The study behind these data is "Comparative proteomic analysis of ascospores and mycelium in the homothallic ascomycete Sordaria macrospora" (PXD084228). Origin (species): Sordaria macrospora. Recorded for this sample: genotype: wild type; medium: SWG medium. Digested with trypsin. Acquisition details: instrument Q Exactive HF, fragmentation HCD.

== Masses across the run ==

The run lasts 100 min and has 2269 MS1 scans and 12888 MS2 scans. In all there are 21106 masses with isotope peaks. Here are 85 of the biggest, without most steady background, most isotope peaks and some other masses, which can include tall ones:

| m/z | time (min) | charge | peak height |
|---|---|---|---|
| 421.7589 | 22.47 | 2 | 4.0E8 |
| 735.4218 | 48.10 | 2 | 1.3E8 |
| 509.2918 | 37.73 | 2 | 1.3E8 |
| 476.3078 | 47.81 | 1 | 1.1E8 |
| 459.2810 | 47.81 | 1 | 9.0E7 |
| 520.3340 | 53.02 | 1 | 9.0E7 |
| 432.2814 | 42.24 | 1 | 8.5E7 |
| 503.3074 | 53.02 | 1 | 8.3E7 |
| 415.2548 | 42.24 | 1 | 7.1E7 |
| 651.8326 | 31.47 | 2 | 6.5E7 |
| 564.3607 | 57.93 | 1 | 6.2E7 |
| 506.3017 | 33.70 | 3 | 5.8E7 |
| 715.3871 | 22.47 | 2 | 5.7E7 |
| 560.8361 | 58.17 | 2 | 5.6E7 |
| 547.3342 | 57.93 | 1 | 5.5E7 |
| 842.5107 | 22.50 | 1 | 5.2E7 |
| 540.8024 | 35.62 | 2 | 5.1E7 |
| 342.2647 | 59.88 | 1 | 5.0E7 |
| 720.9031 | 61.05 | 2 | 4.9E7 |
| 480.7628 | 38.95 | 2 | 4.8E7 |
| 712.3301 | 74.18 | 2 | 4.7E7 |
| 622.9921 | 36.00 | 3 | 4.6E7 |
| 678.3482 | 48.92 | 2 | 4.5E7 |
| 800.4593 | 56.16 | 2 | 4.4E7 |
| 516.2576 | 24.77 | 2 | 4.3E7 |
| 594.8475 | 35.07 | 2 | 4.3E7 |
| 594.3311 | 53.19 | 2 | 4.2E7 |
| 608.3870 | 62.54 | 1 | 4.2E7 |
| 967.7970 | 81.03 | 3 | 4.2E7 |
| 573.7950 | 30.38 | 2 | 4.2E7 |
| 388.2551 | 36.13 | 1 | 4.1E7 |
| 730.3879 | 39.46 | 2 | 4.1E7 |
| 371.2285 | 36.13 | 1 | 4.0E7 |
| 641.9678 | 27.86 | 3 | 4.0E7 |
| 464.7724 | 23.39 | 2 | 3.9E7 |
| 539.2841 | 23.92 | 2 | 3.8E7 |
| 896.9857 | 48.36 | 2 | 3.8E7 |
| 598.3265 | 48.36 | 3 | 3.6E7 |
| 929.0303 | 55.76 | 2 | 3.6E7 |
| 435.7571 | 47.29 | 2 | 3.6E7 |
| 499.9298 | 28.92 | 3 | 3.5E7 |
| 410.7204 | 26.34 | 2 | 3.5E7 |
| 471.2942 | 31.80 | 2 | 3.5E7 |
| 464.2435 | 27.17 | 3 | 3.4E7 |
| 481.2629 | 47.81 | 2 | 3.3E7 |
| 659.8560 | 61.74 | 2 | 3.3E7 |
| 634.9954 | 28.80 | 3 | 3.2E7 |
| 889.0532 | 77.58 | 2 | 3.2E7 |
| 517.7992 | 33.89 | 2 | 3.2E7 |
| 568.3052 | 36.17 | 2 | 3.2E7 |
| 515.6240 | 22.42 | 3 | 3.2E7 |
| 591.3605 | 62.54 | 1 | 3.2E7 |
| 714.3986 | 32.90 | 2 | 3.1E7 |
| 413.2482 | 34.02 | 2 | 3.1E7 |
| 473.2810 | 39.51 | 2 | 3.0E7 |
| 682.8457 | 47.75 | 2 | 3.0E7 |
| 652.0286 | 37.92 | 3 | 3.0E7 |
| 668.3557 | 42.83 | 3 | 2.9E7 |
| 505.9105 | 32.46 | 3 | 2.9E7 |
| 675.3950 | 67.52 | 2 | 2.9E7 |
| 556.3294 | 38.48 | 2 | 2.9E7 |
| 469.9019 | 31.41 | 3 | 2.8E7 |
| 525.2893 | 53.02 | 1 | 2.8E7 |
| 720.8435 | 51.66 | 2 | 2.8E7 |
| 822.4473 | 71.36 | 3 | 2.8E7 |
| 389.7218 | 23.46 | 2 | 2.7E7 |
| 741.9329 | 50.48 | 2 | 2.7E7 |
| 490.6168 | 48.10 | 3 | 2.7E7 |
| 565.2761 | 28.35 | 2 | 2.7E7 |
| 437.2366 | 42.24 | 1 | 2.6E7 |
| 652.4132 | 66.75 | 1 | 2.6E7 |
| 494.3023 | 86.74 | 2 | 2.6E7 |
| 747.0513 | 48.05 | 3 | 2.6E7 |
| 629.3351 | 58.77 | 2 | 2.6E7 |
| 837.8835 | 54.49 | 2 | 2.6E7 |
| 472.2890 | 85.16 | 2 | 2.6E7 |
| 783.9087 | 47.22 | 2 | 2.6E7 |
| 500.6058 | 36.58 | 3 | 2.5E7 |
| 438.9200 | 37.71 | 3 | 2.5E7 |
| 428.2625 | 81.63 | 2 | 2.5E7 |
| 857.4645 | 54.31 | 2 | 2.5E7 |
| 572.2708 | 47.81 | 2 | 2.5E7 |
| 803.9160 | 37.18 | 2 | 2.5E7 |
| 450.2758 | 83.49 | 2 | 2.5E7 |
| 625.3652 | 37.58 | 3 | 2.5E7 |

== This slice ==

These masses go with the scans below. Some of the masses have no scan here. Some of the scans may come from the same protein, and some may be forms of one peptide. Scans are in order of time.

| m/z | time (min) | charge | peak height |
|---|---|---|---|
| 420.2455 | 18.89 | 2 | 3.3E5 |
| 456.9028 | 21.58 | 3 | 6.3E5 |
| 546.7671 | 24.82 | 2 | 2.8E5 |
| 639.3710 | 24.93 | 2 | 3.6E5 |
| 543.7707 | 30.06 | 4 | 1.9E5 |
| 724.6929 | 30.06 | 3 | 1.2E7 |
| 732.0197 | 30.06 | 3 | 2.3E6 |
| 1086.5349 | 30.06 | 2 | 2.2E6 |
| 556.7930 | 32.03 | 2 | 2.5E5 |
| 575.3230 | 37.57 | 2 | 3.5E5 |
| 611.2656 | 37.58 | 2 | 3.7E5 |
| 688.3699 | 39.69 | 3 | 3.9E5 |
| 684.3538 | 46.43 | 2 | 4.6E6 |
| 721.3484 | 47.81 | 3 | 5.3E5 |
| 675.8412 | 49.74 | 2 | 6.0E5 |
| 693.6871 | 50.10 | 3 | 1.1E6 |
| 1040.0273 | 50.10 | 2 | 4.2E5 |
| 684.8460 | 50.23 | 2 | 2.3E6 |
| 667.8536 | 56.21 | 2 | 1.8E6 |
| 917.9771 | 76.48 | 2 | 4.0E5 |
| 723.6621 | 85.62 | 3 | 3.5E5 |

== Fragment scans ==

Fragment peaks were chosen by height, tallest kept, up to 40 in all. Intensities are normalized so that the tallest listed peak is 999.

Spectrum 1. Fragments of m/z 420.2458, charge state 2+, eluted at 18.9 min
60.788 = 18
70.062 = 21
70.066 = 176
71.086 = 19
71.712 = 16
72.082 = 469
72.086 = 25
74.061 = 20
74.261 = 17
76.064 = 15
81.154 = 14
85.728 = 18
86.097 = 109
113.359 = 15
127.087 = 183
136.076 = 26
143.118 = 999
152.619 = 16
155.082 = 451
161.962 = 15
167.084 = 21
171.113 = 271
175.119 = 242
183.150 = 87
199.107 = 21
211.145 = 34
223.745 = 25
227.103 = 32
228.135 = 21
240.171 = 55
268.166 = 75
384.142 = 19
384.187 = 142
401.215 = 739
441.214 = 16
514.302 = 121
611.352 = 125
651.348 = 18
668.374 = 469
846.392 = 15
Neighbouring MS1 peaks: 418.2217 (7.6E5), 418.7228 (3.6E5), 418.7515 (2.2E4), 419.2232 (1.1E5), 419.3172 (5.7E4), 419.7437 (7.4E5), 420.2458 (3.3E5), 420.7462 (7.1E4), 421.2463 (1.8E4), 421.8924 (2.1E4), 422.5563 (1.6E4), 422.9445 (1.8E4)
Putative peptide: AVGPLPER picked at isotope +1
Estimated confidence: secure
Labelled peaks: 175.119: y1; 401.215: y3; 514.302: y4; 611.352: y5; 668.374: y6; 171.113: b2; 228.135: b3; 384.187: y3-NH3; 651.348: y6-NH3; 143.118: a2; 127.087: int. GP-CO; 155.082: int. GP; 183.150: int. PL-CO; 199.107: int. PE-CO; 211.145: int. PL; 227.103: int. PE; 268.166: int. GPL; 70.066: immonium P; 72.082: immonium V; 86.097: immonium L/I

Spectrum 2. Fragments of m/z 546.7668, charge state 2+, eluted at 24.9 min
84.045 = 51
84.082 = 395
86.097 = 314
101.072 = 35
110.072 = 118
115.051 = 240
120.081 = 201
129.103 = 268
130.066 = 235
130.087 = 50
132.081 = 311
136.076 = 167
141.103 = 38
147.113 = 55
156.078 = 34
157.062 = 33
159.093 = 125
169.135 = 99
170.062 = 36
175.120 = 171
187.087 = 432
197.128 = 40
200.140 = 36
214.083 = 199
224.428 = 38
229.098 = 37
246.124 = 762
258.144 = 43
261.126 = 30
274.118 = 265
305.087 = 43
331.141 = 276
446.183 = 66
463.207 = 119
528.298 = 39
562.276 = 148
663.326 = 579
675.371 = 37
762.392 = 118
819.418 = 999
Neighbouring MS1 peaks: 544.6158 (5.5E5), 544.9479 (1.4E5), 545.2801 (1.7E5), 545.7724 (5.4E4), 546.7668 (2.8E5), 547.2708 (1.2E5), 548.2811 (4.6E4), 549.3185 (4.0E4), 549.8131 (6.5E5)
Putative peptide: SWGVTVC[+57.0215]QR
Estimated confidence: secure
Labelled peaks: 175.120: y1; 463.207: y3; 562.276: y4; 663.326: y5; 762.392: y6; 819.418: y7; 274.118: b2; 331.141: b3; 446.183: y3-NH3; 246.124: a2; 258.144: int. GVT; 84.045: immonium Q-NH3; 101.072: immonium Q; 159.093: immonium W

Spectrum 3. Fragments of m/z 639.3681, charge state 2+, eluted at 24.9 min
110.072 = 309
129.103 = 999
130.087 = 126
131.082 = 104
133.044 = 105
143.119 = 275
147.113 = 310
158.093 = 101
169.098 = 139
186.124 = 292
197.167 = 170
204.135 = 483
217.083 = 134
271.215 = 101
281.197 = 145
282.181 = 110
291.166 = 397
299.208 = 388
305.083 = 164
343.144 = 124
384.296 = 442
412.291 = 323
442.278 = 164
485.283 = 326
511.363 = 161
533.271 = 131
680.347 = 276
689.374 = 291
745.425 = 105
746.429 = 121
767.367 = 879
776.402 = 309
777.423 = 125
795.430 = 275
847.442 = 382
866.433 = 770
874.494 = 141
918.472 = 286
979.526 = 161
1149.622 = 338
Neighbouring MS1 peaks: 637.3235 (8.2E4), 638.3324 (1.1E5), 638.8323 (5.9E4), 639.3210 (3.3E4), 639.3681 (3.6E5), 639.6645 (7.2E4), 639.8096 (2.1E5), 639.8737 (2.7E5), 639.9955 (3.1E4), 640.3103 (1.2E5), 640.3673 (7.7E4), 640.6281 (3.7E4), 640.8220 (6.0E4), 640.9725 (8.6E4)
Putative peptide: KGLIVSFGNASGK
Estimated confidence: secure
Labelled peaks: 147.113: y1; 204.135: y2; 291.166: y3; 533.271: y6; 680.347: y7; 767.367: y8; 866.433: y9; 979.526: y10; 1149.622: y12; 186.124: b2; 299.208: b3; 412.291: b4; 511.363: b5; 129.103: y1-H2O; 130.087: y1-NH3; 169.098: b2-NH3; 281.197: b3-H2O; 282.181: b3-NH3; 485.283: b10-H2O^2; 271.215: a3; 384.296: a4

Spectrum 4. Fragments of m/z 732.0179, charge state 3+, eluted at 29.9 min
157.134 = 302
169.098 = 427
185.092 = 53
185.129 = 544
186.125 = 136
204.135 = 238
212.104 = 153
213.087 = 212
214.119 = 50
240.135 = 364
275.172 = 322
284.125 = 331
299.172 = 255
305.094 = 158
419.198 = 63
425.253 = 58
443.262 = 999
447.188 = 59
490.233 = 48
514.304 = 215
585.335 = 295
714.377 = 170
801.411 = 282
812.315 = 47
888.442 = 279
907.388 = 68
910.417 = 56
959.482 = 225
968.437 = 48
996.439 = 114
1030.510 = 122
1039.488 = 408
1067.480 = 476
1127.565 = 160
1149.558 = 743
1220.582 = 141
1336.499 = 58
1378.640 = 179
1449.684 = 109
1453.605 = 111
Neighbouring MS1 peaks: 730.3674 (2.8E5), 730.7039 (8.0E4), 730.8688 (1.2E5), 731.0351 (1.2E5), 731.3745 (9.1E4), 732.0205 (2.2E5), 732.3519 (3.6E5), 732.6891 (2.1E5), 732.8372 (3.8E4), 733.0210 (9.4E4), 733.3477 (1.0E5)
Putative peptide: not identified

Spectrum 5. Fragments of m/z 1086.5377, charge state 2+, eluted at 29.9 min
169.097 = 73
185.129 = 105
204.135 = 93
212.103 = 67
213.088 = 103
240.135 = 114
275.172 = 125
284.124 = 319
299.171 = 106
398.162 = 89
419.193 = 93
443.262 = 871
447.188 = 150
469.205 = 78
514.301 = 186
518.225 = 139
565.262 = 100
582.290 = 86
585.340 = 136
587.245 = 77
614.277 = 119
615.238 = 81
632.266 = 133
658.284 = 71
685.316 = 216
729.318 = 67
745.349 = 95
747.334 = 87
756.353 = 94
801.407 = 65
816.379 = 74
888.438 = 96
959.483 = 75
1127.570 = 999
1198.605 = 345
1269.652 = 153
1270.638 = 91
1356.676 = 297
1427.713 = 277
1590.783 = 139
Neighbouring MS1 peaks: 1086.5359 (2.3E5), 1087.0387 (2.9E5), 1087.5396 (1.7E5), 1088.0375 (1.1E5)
Putative peptide: IANPDAYASAAPAASSEAAPAAGK
Estimated confidence: secure
Labelled peaks: 204.135: y2; 275.172: y3; 443.262: y5; 514.301: y6; 585.340: y7; 801.407: y9; 888.438: y10; 959.483: y11; 1127.570: y13; 1198.605: y14; 1269.652: y15; 1356.676: y16; 1427.713: y17; 1590.783: y18; 185.129: b2; 299.171: b3; 582.290: b6; 745.349: b7; 816.379: b8; 565.262: b6-NH3; 169.097: int. AP; 212.103: int. NP; 213.088: int. PD; 240.135: int. AAP; 284.124: int. PDA; 447.188: int. PDAY; 518.225: int. PDAYA

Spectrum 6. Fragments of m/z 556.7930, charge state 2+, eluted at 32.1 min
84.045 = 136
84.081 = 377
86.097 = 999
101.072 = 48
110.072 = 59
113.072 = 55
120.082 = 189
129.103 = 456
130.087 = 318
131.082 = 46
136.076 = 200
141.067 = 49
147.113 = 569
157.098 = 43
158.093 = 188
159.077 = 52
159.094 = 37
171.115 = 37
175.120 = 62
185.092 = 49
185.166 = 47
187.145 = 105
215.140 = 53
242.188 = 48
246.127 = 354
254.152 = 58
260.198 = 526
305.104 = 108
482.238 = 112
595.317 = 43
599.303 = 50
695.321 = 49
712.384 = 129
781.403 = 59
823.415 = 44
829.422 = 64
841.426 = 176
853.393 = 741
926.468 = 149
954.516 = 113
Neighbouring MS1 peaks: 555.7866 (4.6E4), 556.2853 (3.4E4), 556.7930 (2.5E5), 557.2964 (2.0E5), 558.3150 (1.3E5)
Putative peptide: GTIEITTDLK, carrying a sodium ion in place of a proton (+21.982 Da) at an undetermined site
Estimated confidence: probable
Labelled peaks: 147.113: y1; 260.198: y2; 599.303: y5; 712.384: y6; 841.426: y7; 954.516: y8; 159.077: b2; 853.393: b8; 129.103: y1-H2O; 130.087: y1-NH3; 242.188: y2-H2O; 823.415: y7-H2O; 141.067: b2-H2O; 254.152: b3-H2O; 131.082: a2; 187.145: int. TI-CO; 215.140: int. TI; 84.045: immonium E-H2O; 84.081: immonium K-NH3; 86.097: immonium L/I

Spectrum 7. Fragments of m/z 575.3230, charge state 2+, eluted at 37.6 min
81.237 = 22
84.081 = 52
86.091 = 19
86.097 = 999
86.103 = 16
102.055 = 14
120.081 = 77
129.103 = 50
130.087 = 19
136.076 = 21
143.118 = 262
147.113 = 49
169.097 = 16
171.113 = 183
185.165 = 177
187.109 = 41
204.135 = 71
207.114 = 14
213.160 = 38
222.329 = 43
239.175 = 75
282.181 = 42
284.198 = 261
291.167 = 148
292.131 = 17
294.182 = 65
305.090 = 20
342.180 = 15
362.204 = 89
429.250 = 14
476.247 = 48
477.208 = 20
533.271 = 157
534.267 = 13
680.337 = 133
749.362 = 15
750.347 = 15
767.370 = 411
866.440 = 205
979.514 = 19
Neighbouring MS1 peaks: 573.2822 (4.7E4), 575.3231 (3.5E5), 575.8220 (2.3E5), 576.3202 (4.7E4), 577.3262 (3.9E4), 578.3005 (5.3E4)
Compared with scan 3, this peptide measures about 128.09 Da lighter. The peaks in common include that scan's y1, y2, y3, y6, y7, y8, y9 and y10. Shifted by that mass: scan 3's b3 to 171.113 (b2 here), b4 to 284.198 (b3 here).
Putative peptide: GLIVSFGNASGK
Estimated confidence: probable
Labelled peaks: 147.113: y1; 204.135: y2; 291.167: y3; 362.204: y4; 476.247: y5; 533.271: y6; 680.337: y7; 767.370: y8; 866.440: y9; 979.514: y10; 171.113: b2; 284.198: b3; 129.103: y1-H2O; 130.087: y1-NH3; 187.109: y2-NH3; 749.362: y8-H2O; 750.347: y8-NH3; 143.118: a2; 185.165: int. IV-CO; 213.160: int. IV; 292.131: int. SFG; 84.081: immonium K-NH3; 86.097: immonium L/I; 120.081: immonium F

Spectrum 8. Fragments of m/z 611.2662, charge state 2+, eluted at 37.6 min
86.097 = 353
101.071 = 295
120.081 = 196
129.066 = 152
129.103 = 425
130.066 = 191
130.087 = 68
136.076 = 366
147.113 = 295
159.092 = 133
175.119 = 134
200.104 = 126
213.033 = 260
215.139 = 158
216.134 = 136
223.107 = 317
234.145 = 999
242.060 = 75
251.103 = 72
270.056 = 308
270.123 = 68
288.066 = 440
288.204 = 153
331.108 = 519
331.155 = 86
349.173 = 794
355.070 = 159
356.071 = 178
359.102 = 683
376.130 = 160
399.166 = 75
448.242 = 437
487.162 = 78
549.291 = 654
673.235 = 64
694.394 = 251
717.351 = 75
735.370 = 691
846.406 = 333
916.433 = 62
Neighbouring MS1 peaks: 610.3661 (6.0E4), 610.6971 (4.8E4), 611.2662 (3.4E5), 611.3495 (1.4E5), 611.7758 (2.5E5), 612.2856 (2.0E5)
Putative peptide: no peptide assigned

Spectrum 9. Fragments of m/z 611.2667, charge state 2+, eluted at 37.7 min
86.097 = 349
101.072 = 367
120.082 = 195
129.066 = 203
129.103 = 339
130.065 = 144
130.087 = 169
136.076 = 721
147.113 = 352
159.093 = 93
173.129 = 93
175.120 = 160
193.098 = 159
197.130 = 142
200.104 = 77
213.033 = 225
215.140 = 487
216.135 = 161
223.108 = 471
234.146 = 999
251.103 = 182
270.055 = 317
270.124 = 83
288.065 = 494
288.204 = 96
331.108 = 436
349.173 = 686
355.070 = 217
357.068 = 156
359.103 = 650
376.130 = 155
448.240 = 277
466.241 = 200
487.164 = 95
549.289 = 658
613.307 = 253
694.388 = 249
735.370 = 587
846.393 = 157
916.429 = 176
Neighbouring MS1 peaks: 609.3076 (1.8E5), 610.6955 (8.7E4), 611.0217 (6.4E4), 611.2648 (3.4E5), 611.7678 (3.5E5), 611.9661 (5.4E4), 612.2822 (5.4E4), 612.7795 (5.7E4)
Putative peptide: C[+39.9949]SGAQWTVDSK
Estimated confidence: favoured
Labelled peaks: 147.113: y1; 234.146: y2; 349.173: y3; 448.240: y4; 549.289: y5; 735.370: y6; 288.065: b3; 359.103: b4; 487.164: b5; 129.103: y1-H2O; 130.087: y1-NH3; 216.135: y2-H2O; 213.033: b2-H2O; 270.055: b3-H2O; 331.108: a4; 129.066: int. GA; 200.104: int. AQ; 101.072: immonium Q; 159.093: immonium W

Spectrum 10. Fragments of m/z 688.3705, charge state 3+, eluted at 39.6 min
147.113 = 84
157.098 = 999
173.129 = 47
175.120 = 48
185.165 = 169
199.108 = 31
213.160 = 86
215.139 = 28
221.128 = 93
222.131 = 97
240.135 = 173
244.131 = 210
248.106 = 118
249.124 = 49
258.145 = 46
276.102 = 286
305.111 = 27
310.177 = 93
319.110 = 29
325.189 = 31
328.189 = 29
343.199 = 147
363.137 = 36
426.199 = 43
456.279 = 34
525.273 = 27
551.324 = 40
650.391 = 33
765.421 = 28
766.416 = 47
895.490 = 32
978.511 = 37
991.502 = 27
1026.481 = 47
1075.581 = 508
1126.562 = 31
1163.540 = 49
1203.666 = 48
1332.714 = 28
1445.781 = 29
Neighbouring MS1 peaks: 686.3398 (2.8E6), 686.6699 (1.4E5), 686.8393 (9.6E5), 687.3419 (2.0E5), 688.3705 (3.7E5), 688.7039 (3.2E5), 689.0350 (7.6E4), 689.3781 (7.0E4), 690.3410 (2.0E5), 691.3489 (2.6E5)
Putative peptide: [+43.0058]-TMSGVVIEKPGGVDVLQYK
Estimated confidence: probable
Labelled peaks: 147.113: y1; 310.177: y2; 551.324: y4; 650.391: y5; 765.421: y6; 978.511: y9; 1075.581: y10; 1203.666: y11; 1332.714: y12; 1445.781: y13; 276.102: b2; 363.137: b3; 248.106: a2; 244.131: int. SGV; 328.189: int. DVL; 343.199: int. SGVV; 426.199: int. PGGVD

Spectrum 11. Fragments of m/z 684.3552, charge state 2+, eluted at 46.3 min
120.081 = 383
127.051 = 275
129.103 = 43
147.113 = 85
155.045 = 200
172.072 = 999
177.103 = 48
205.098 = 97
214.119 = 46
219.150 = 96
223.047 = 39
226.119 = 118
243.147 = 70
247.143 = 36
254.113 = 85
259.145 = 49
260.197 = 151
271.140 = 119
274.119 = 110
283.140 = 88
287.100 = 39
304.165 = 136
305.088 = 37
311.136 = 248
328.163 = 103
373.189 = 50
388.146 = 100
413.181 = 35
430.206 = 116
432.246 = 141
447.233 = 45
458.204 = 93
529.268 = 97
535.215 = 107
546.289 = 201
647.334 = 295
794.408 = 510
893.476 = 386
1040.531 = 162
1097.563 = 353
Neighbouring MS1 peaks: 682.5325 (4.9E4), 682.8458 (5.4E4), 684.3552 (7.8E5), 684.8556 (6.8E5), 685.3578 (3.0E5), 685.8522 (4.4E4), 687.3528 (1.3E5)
Putative peptide: GNVGFVFTNGDLK
Estimated confidence: secure
Labelled peaks: 147.113: y1; 260.197: y2; 432.246: y4; 546.289: y5; 647.334: y6; 794.408: y7; 893.476: y8; 1040.531: y9; 1097.563: y10; 172.072: b2; 271.140: b3; 328.163: b4; 129.103: y1-H2O; 529.268: y5-NH3; 155.045: b2-NH3; 254.113: b3-NH3; 311.136: b4-NH3; 458.204: b5-NH3; 243.147: a3; 177.103: int. GF-CO; 205.098: int. GF; 214.119: int. NV; 219.150: int. FV-CO; 247.143: int. FV; 287.100: int. NGD; 304.165: int. VGF; 388.146: int. TNGD; 120.081: immonium F

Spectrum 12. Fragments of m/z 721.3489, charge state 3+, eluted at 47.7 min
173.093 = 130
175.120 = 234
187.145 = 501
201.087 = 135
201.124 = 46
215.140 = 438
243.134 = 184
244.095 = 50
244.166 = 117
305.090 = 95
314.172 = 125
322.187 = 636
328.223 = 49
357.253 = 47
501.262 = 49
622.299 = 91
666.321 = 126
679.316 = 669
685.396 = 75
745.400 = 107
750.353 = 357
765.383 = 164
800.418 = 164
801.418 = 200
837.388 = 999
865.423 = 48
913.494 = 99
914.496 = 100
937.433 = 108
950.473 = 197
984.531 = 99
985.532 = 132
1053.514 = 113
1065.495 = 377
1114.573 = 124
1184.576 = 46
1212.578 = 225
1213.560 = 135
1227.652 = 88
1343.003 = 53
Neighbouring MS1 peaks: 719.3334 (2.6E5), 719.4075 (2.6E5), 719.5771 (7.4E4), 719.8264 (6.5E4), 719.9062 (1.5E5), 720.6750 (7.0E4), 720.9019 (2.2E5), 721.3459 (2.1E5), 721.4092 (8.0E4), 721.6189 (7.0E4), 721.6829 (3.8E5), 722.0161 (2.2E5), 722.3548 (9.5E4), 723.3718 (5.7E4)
Putative peptide: AENTLHVGDQFLSAGANDFR
Estimated confidence: secure
Labelled peaks: 175.120: y1; 322.187: y2; 622.299: y5; 679.316: y6; 750.353: y7; 837.388: y8; 950.473: y9; 201.087: b2; 666.321: b6; 765.383: b7; 937.433: b9; 1065.495: b10; 1212.578: b11; 865.423: y16-NH3^2; 173.093: a2; 1184.576: a11; 187.145: int. TL-CO; 201.124: int. LS; 215.140: int. TL; 244.095: int. EN

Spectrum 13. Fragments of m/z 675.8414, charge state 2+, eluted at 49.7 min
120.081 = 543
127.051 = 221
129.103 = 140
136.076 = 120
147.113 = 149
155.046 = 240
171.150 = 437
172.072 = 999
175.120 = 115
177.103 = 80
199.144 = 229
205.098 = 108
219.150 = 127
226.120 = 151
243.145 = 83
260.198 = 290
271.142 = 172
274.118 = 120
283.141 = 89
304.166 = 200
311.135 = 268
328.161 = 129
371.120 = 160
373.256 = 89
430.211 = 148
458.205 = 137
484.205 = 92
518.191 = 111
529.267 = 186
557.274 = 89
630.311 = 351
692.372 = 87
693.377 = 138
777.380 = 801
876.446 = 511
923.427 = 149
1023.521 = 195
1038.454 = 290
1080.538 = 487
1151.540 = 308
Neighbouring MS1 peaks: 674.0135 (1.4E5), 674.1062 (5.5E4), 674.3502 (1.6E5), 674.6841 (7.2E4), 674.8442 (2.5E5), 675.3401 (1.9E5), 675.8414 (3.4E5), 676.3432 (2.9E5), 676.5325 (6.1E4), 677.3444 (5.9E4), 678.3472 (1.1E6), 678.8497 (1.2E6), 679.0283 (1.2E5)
Against scan 11, the neutral mass is about 17.03 Da lighter. Recurring here: scan 11's b2, b3, b4, y1 and y2. Moved by the same mass: that scan's y5 to 529.267, y6 to 630.311, y7 to 777.380, y8 to 876.446, y9 to 1023.521.
Putative peptide: GNVGFVFTN[-17.0265]GDLK
Estimated confidence: favoured
Labelled peaks: 147.113: y1; 260.198: y2; 529.267: y5; 630.311: y6; 777.380: y7; 876.446: y8; 1023.521: y9; 1080.538: y10; 172.072: b2; 271.142: b3; 328.161: b4; 129.103: y1-H2O; 430.211: y8-NH3^2; 155.046: b2-NH3; 311.135: b4-NH3; 458.205: b5-NH3; 557.274: b6-NH3; 243.145: a3; 177.103: int. GF-CO; 205.098: int. GF; 304.166: int. VGF; 371.120: int. TN[-17.0265]GD; 120.081: immonium F

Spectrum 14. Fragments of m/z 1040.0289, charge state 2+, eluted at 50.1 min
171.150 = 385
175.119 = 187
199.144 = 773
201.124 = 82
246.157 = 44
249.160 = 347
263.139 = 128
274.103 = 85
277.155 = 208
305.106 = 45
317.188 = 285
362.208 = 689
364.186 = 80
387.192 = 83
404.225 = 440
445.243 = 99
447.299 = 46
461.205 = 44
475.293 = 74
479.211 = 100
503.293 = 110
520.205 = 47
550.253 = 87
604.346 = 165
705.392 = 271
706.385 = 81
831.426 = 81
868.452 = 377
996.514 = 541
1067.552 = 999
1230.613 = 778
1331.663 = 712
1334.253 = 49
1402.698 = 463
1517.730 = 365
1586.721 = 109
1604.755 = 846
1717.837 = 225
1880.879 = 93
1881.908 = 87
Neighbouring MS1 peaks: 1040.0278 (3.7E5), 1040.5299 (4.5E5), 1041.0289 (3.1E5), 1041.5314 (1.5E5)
Putative peptide: VVYLSDATYAQYTTVSAAR
Estimated confidence: secure
Labelled peaks: 175.119: y1; 246.157: y2; 404.225: y4; 503.293: y5; 604.346: y6; 705.392: y7; 868.452: y8; 996.514: y9; 1067.552: y10; 1230.613: y11; 1331.663: y12; 1402.698: y13; 1517.730: y14; 1604.755: y15; 1717.837: y16; 199.144: b2; 362.208: b3; 475.293: b4; 831.426: b8-H2O; 171.150: a2; 447.299: a4; 201.124: int. LS; 249.160: int. YL-CO; 263.139: int. VY; 274.103: int. SDA; 277.155: int. YL; 364.186: int. YLS; 479.211: int. YLSD

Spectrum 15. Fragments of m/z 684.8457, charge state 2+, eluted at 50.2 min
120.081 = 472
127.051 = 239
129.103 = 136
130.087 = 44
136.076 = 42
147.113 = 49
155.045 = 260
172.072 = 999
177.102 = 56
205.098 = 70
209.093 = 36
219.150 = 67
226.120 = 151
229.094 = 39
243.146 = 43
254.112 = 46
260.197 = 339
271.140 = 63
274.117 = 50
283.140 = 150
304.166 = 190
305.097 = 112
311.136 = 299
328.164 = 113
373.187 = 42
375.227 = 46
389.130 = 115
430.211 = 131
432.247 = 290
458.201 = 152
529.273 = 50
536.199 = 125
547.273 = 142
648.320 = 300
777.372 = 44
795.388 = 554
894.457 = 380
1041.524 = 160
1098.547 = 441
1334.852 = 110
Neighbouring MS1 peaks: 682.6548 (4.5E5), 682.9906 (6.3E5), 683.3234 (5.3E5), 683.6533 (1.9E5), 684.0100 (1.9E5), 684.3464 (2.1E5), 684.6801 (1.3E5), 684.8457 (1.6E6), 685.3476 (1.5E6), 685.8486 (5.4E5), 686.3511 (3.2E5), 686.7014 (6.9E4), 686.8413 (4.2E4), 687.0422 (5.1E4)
Relative to scan 11, this peptide measures about 0.98 Da heavier. Recurring here: that scan's b2, b3, b4, y1, y2 and y4. Moved by the same mass: scan 11's y5 to 547.273, y6 to 648.320, y7 to 795.388, y8 to 894.457, y9 to 1041.524.
Putative peptide: GNVGFVFTN[+0.9840]GDLK
Estimated confidence: secure
Labelled peaks: 147.113: y1; 260.197: y2; 375.227: y3; 432.247: y4; 547.273: y5; 648.320: y6; 795.388: y7; 894.457: y8; 1041.524: y9; 1098.547: y10; 172.072: b2; 271.140: b3; 328.164: b4; 129.103: y1-H2O; 130.087: y1-NH3; 777.372: y7-H2O; 155.045: b2-NH3; 254.112: b3-NH3; 311.136: b4-NH3; 458.201: b5-NH3; 243.146: a3; 177.102: int. GF-CO; 205.098: int. GF; 304.166: int. VGF; 389.130: int. TN[+0.9840]GD; 120.081: immonium F

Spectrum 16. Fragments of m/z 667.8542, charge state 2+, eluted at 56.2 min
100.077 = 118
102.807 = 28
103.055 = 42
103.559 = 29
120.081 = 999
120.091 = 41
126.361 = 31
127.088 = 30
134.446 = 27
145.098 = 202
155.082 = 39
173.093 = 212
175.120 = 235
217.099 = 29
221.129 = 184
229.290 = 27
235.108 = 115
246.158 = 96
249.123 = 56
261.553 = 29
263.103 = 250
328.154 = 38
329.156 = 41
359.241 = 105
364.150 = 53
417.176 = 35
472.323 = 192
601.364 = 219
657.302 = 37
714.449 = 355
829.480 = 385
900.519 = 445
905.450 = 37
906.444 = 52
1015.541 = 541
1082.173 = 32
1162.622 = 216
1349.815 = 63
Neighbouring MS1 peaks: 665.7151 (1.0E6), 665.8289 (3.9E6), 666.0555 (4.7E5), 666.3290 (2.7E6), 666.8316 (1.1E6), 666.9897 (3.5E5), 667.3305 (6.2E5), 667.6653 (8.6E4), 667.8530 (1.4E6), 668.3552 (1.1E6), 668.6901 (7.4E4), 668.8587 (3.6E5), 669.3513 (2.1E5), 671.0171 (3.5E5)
Putative peptide: ATFDADLEIIAR
Estimated confidence: secure
Labelled peaks: 175.120: y1; 246.158: y2; 359.241: y3; 472.323: y4; 601.364: y5; 714.449: y6; 829.480: y7; 900.519: y8; 1015.541: y9; 1162.622: y10; 173.093: b2; 155.082: b2-H2O; 417.176: b4-H2O; 145.098: a2; 221.129: int. TF-CO; 235.108: int. FD-CO; 249.123: int. TF; 263.103: int. FD; 364.150: int. TFD; 120.081: immonium F

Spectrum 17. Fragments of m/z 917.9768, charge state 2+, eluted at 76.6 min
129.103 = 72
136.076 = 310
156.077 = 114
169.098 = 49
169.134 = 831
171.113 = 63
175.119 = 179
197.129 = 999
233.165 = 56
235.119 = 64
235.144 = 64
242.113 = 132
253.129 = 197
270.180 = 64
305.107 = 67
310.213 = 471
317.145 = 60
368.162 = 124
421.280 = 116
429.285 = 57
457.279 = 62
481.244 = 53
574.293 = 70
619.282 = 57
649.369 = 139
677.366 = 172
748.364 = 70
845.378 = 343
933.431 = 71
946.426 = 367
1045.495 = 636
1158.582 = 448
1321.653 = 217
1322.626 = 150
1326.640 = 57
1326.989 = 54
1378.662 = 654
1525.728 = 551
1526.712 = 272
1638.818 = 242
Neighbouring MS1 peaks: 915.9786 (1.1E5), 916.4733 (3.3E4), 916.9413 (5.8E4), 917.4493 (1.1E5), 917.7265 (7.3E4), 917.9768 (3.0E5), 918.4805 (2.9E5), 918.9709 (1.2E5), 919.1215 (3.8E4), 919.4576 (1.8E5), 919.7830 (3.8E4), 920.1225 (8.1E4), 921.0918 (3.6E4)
Putative peptide: PVLFGYIVTPEEWER
Estimated confidence: secure
Labelled peaks: 175.119: y1; 619.282: y4; 845.378: y6; 946.426: y7; 1045.495: y8; 1158.582: y9; 1321.653: y10; 1378.662: y11; 1525.728: y12; 1638.818: y13; 197.129: b2; 310.213: b3; 457.279: b4; 677.366: b6; 169.134: a2; 429.285: a4; 649.369: a6; 368.162: int. FGY; 481.244: int. LFGY; 136.076: immonium Y

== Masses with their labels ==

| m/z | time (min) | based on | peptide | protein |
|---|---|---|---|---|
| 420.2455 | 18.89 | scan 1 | AVGPLPER picked at isotope +1 | Probable quinone oxidoreductase (A0A8S8ZBI7) |
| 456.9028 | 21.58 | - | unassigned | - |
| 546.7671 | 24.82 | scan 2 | SWGVTVC[+57.0215]QR | IMP-specific 5'-nucleotidase 1 (A0A8S8ZNF0) |
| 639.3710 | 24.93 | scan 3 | KGLIVSFGNASGK | Probable quinone oxidoreductase (A0A8S8ZBI7) |
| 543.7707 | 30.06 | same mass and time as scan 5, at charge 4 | IANPDAYASAAPAASSEAAPAAGK | 60S acidic ribosomal protein P0 (A0A8S8ZQ76) |
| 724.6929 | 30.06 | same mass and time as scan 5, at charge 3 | IANPDAYASAAPAASSEAAPAAGK | 60S acidic ribosomal protein P0 (A0A8S8ZQ76) |
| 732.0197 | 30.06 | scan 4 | unassigned | - |
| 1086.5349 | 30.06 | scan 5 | IANPDAYASAAPAASSEAAPAAGK | 60S acidic ribosomal protein P0 (A0A8S8ZQ76) |
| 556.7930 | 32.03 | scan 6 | GTIEITTDLK, carrying a sodium ion in place of a proton (+21.982 Da) at an undetermined site | 60S acidic ribosomal protein P0 (A0A8S8ZQ76) |
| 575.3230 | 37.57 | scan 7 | GLIVSFGNASGK | Probable quinone oxidoreductase (A0A8S8ZBI7) |
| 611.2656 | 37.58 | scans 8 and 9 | C[+39.9949]SGAQWTVDSK (uncertain) | Probable quinone oxidoreductase (A0A8S8ZBI7), if the peptide is right |
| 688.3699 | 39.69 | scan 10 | [+43.0058]-TMSGVVIEKPGGVDVLQYK | Probable quinone oxidoreductase (A0A8S8ZBI7) |
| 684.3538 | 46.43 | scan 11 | GNVGFVFTNGDLK | 60S acidic ribosomal protein P0 (A0A8S8ZQ76) |
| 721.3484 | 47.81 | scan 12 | AENTLHVGDQFLSAGANDFR | IMP-specific 5'-nucleotidase 1 (A0A8S8ZNF0) |
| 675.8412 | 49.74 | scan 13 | GNVGFVFTN[-17.0265]GDLK (uncertain) | 60S acidic ribosomal protein P0 (A0A8S8ZQ76), if the peptide is right |
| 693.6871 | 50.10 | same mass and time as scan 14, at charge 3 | VVYLSDATYAQYTTVSAAR | Probable quinone oxidoreductase (A0A8S8ZBI7) |
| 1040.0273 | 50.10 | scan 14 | VVYLSDATYAQYTTVSAAR | Probable quinone oxidoreductase (A0A8S8ZBI7) |
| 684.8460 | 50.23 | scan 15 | GNVGFVFTN[+0.9840]GDLK | 60S acidic ribosomal protein P0 (A0A8S8ZQ76) |
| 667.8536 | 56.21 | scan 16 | ATFDADLEIIAR | Probable quinone oxidoreductase (A0A8S8ZBI7) |
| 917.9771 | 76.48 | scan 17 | PVLFGYIVTPEEWER | Probable quinone oxidoreductase (A0A8S8ZBI7) |
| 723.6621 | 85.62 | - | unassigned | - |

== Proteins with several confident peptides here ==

- Scans 1, 3, 7, 10, 14, 16 and 17: 7 peptides of Probable quinone oxidoreductase (SMACR_01165, A0A8S8ZBI7). These scans cover residues 8-26, 93-119, 233-257 and 276-290 of its 337 residues. Scan 9 may belong here too.
- Scans 2 and 12: 2 peptides of IMP-specific 5'-nucleotidase 1 (SMACR_05391, A0A8S8ZNF0). These scans cover residues 358-366 and 382-401 of its 433 residues.
- Scans 5, 6, 11 and 15: 3 peptides of 60S acidic ribosomal protein P0 (SMACR_00356, A0A8S8ZQ76). These scans cover residues 82-94, 148-157 and 267-290 of its 313 residues. Scan 13 may belong here too.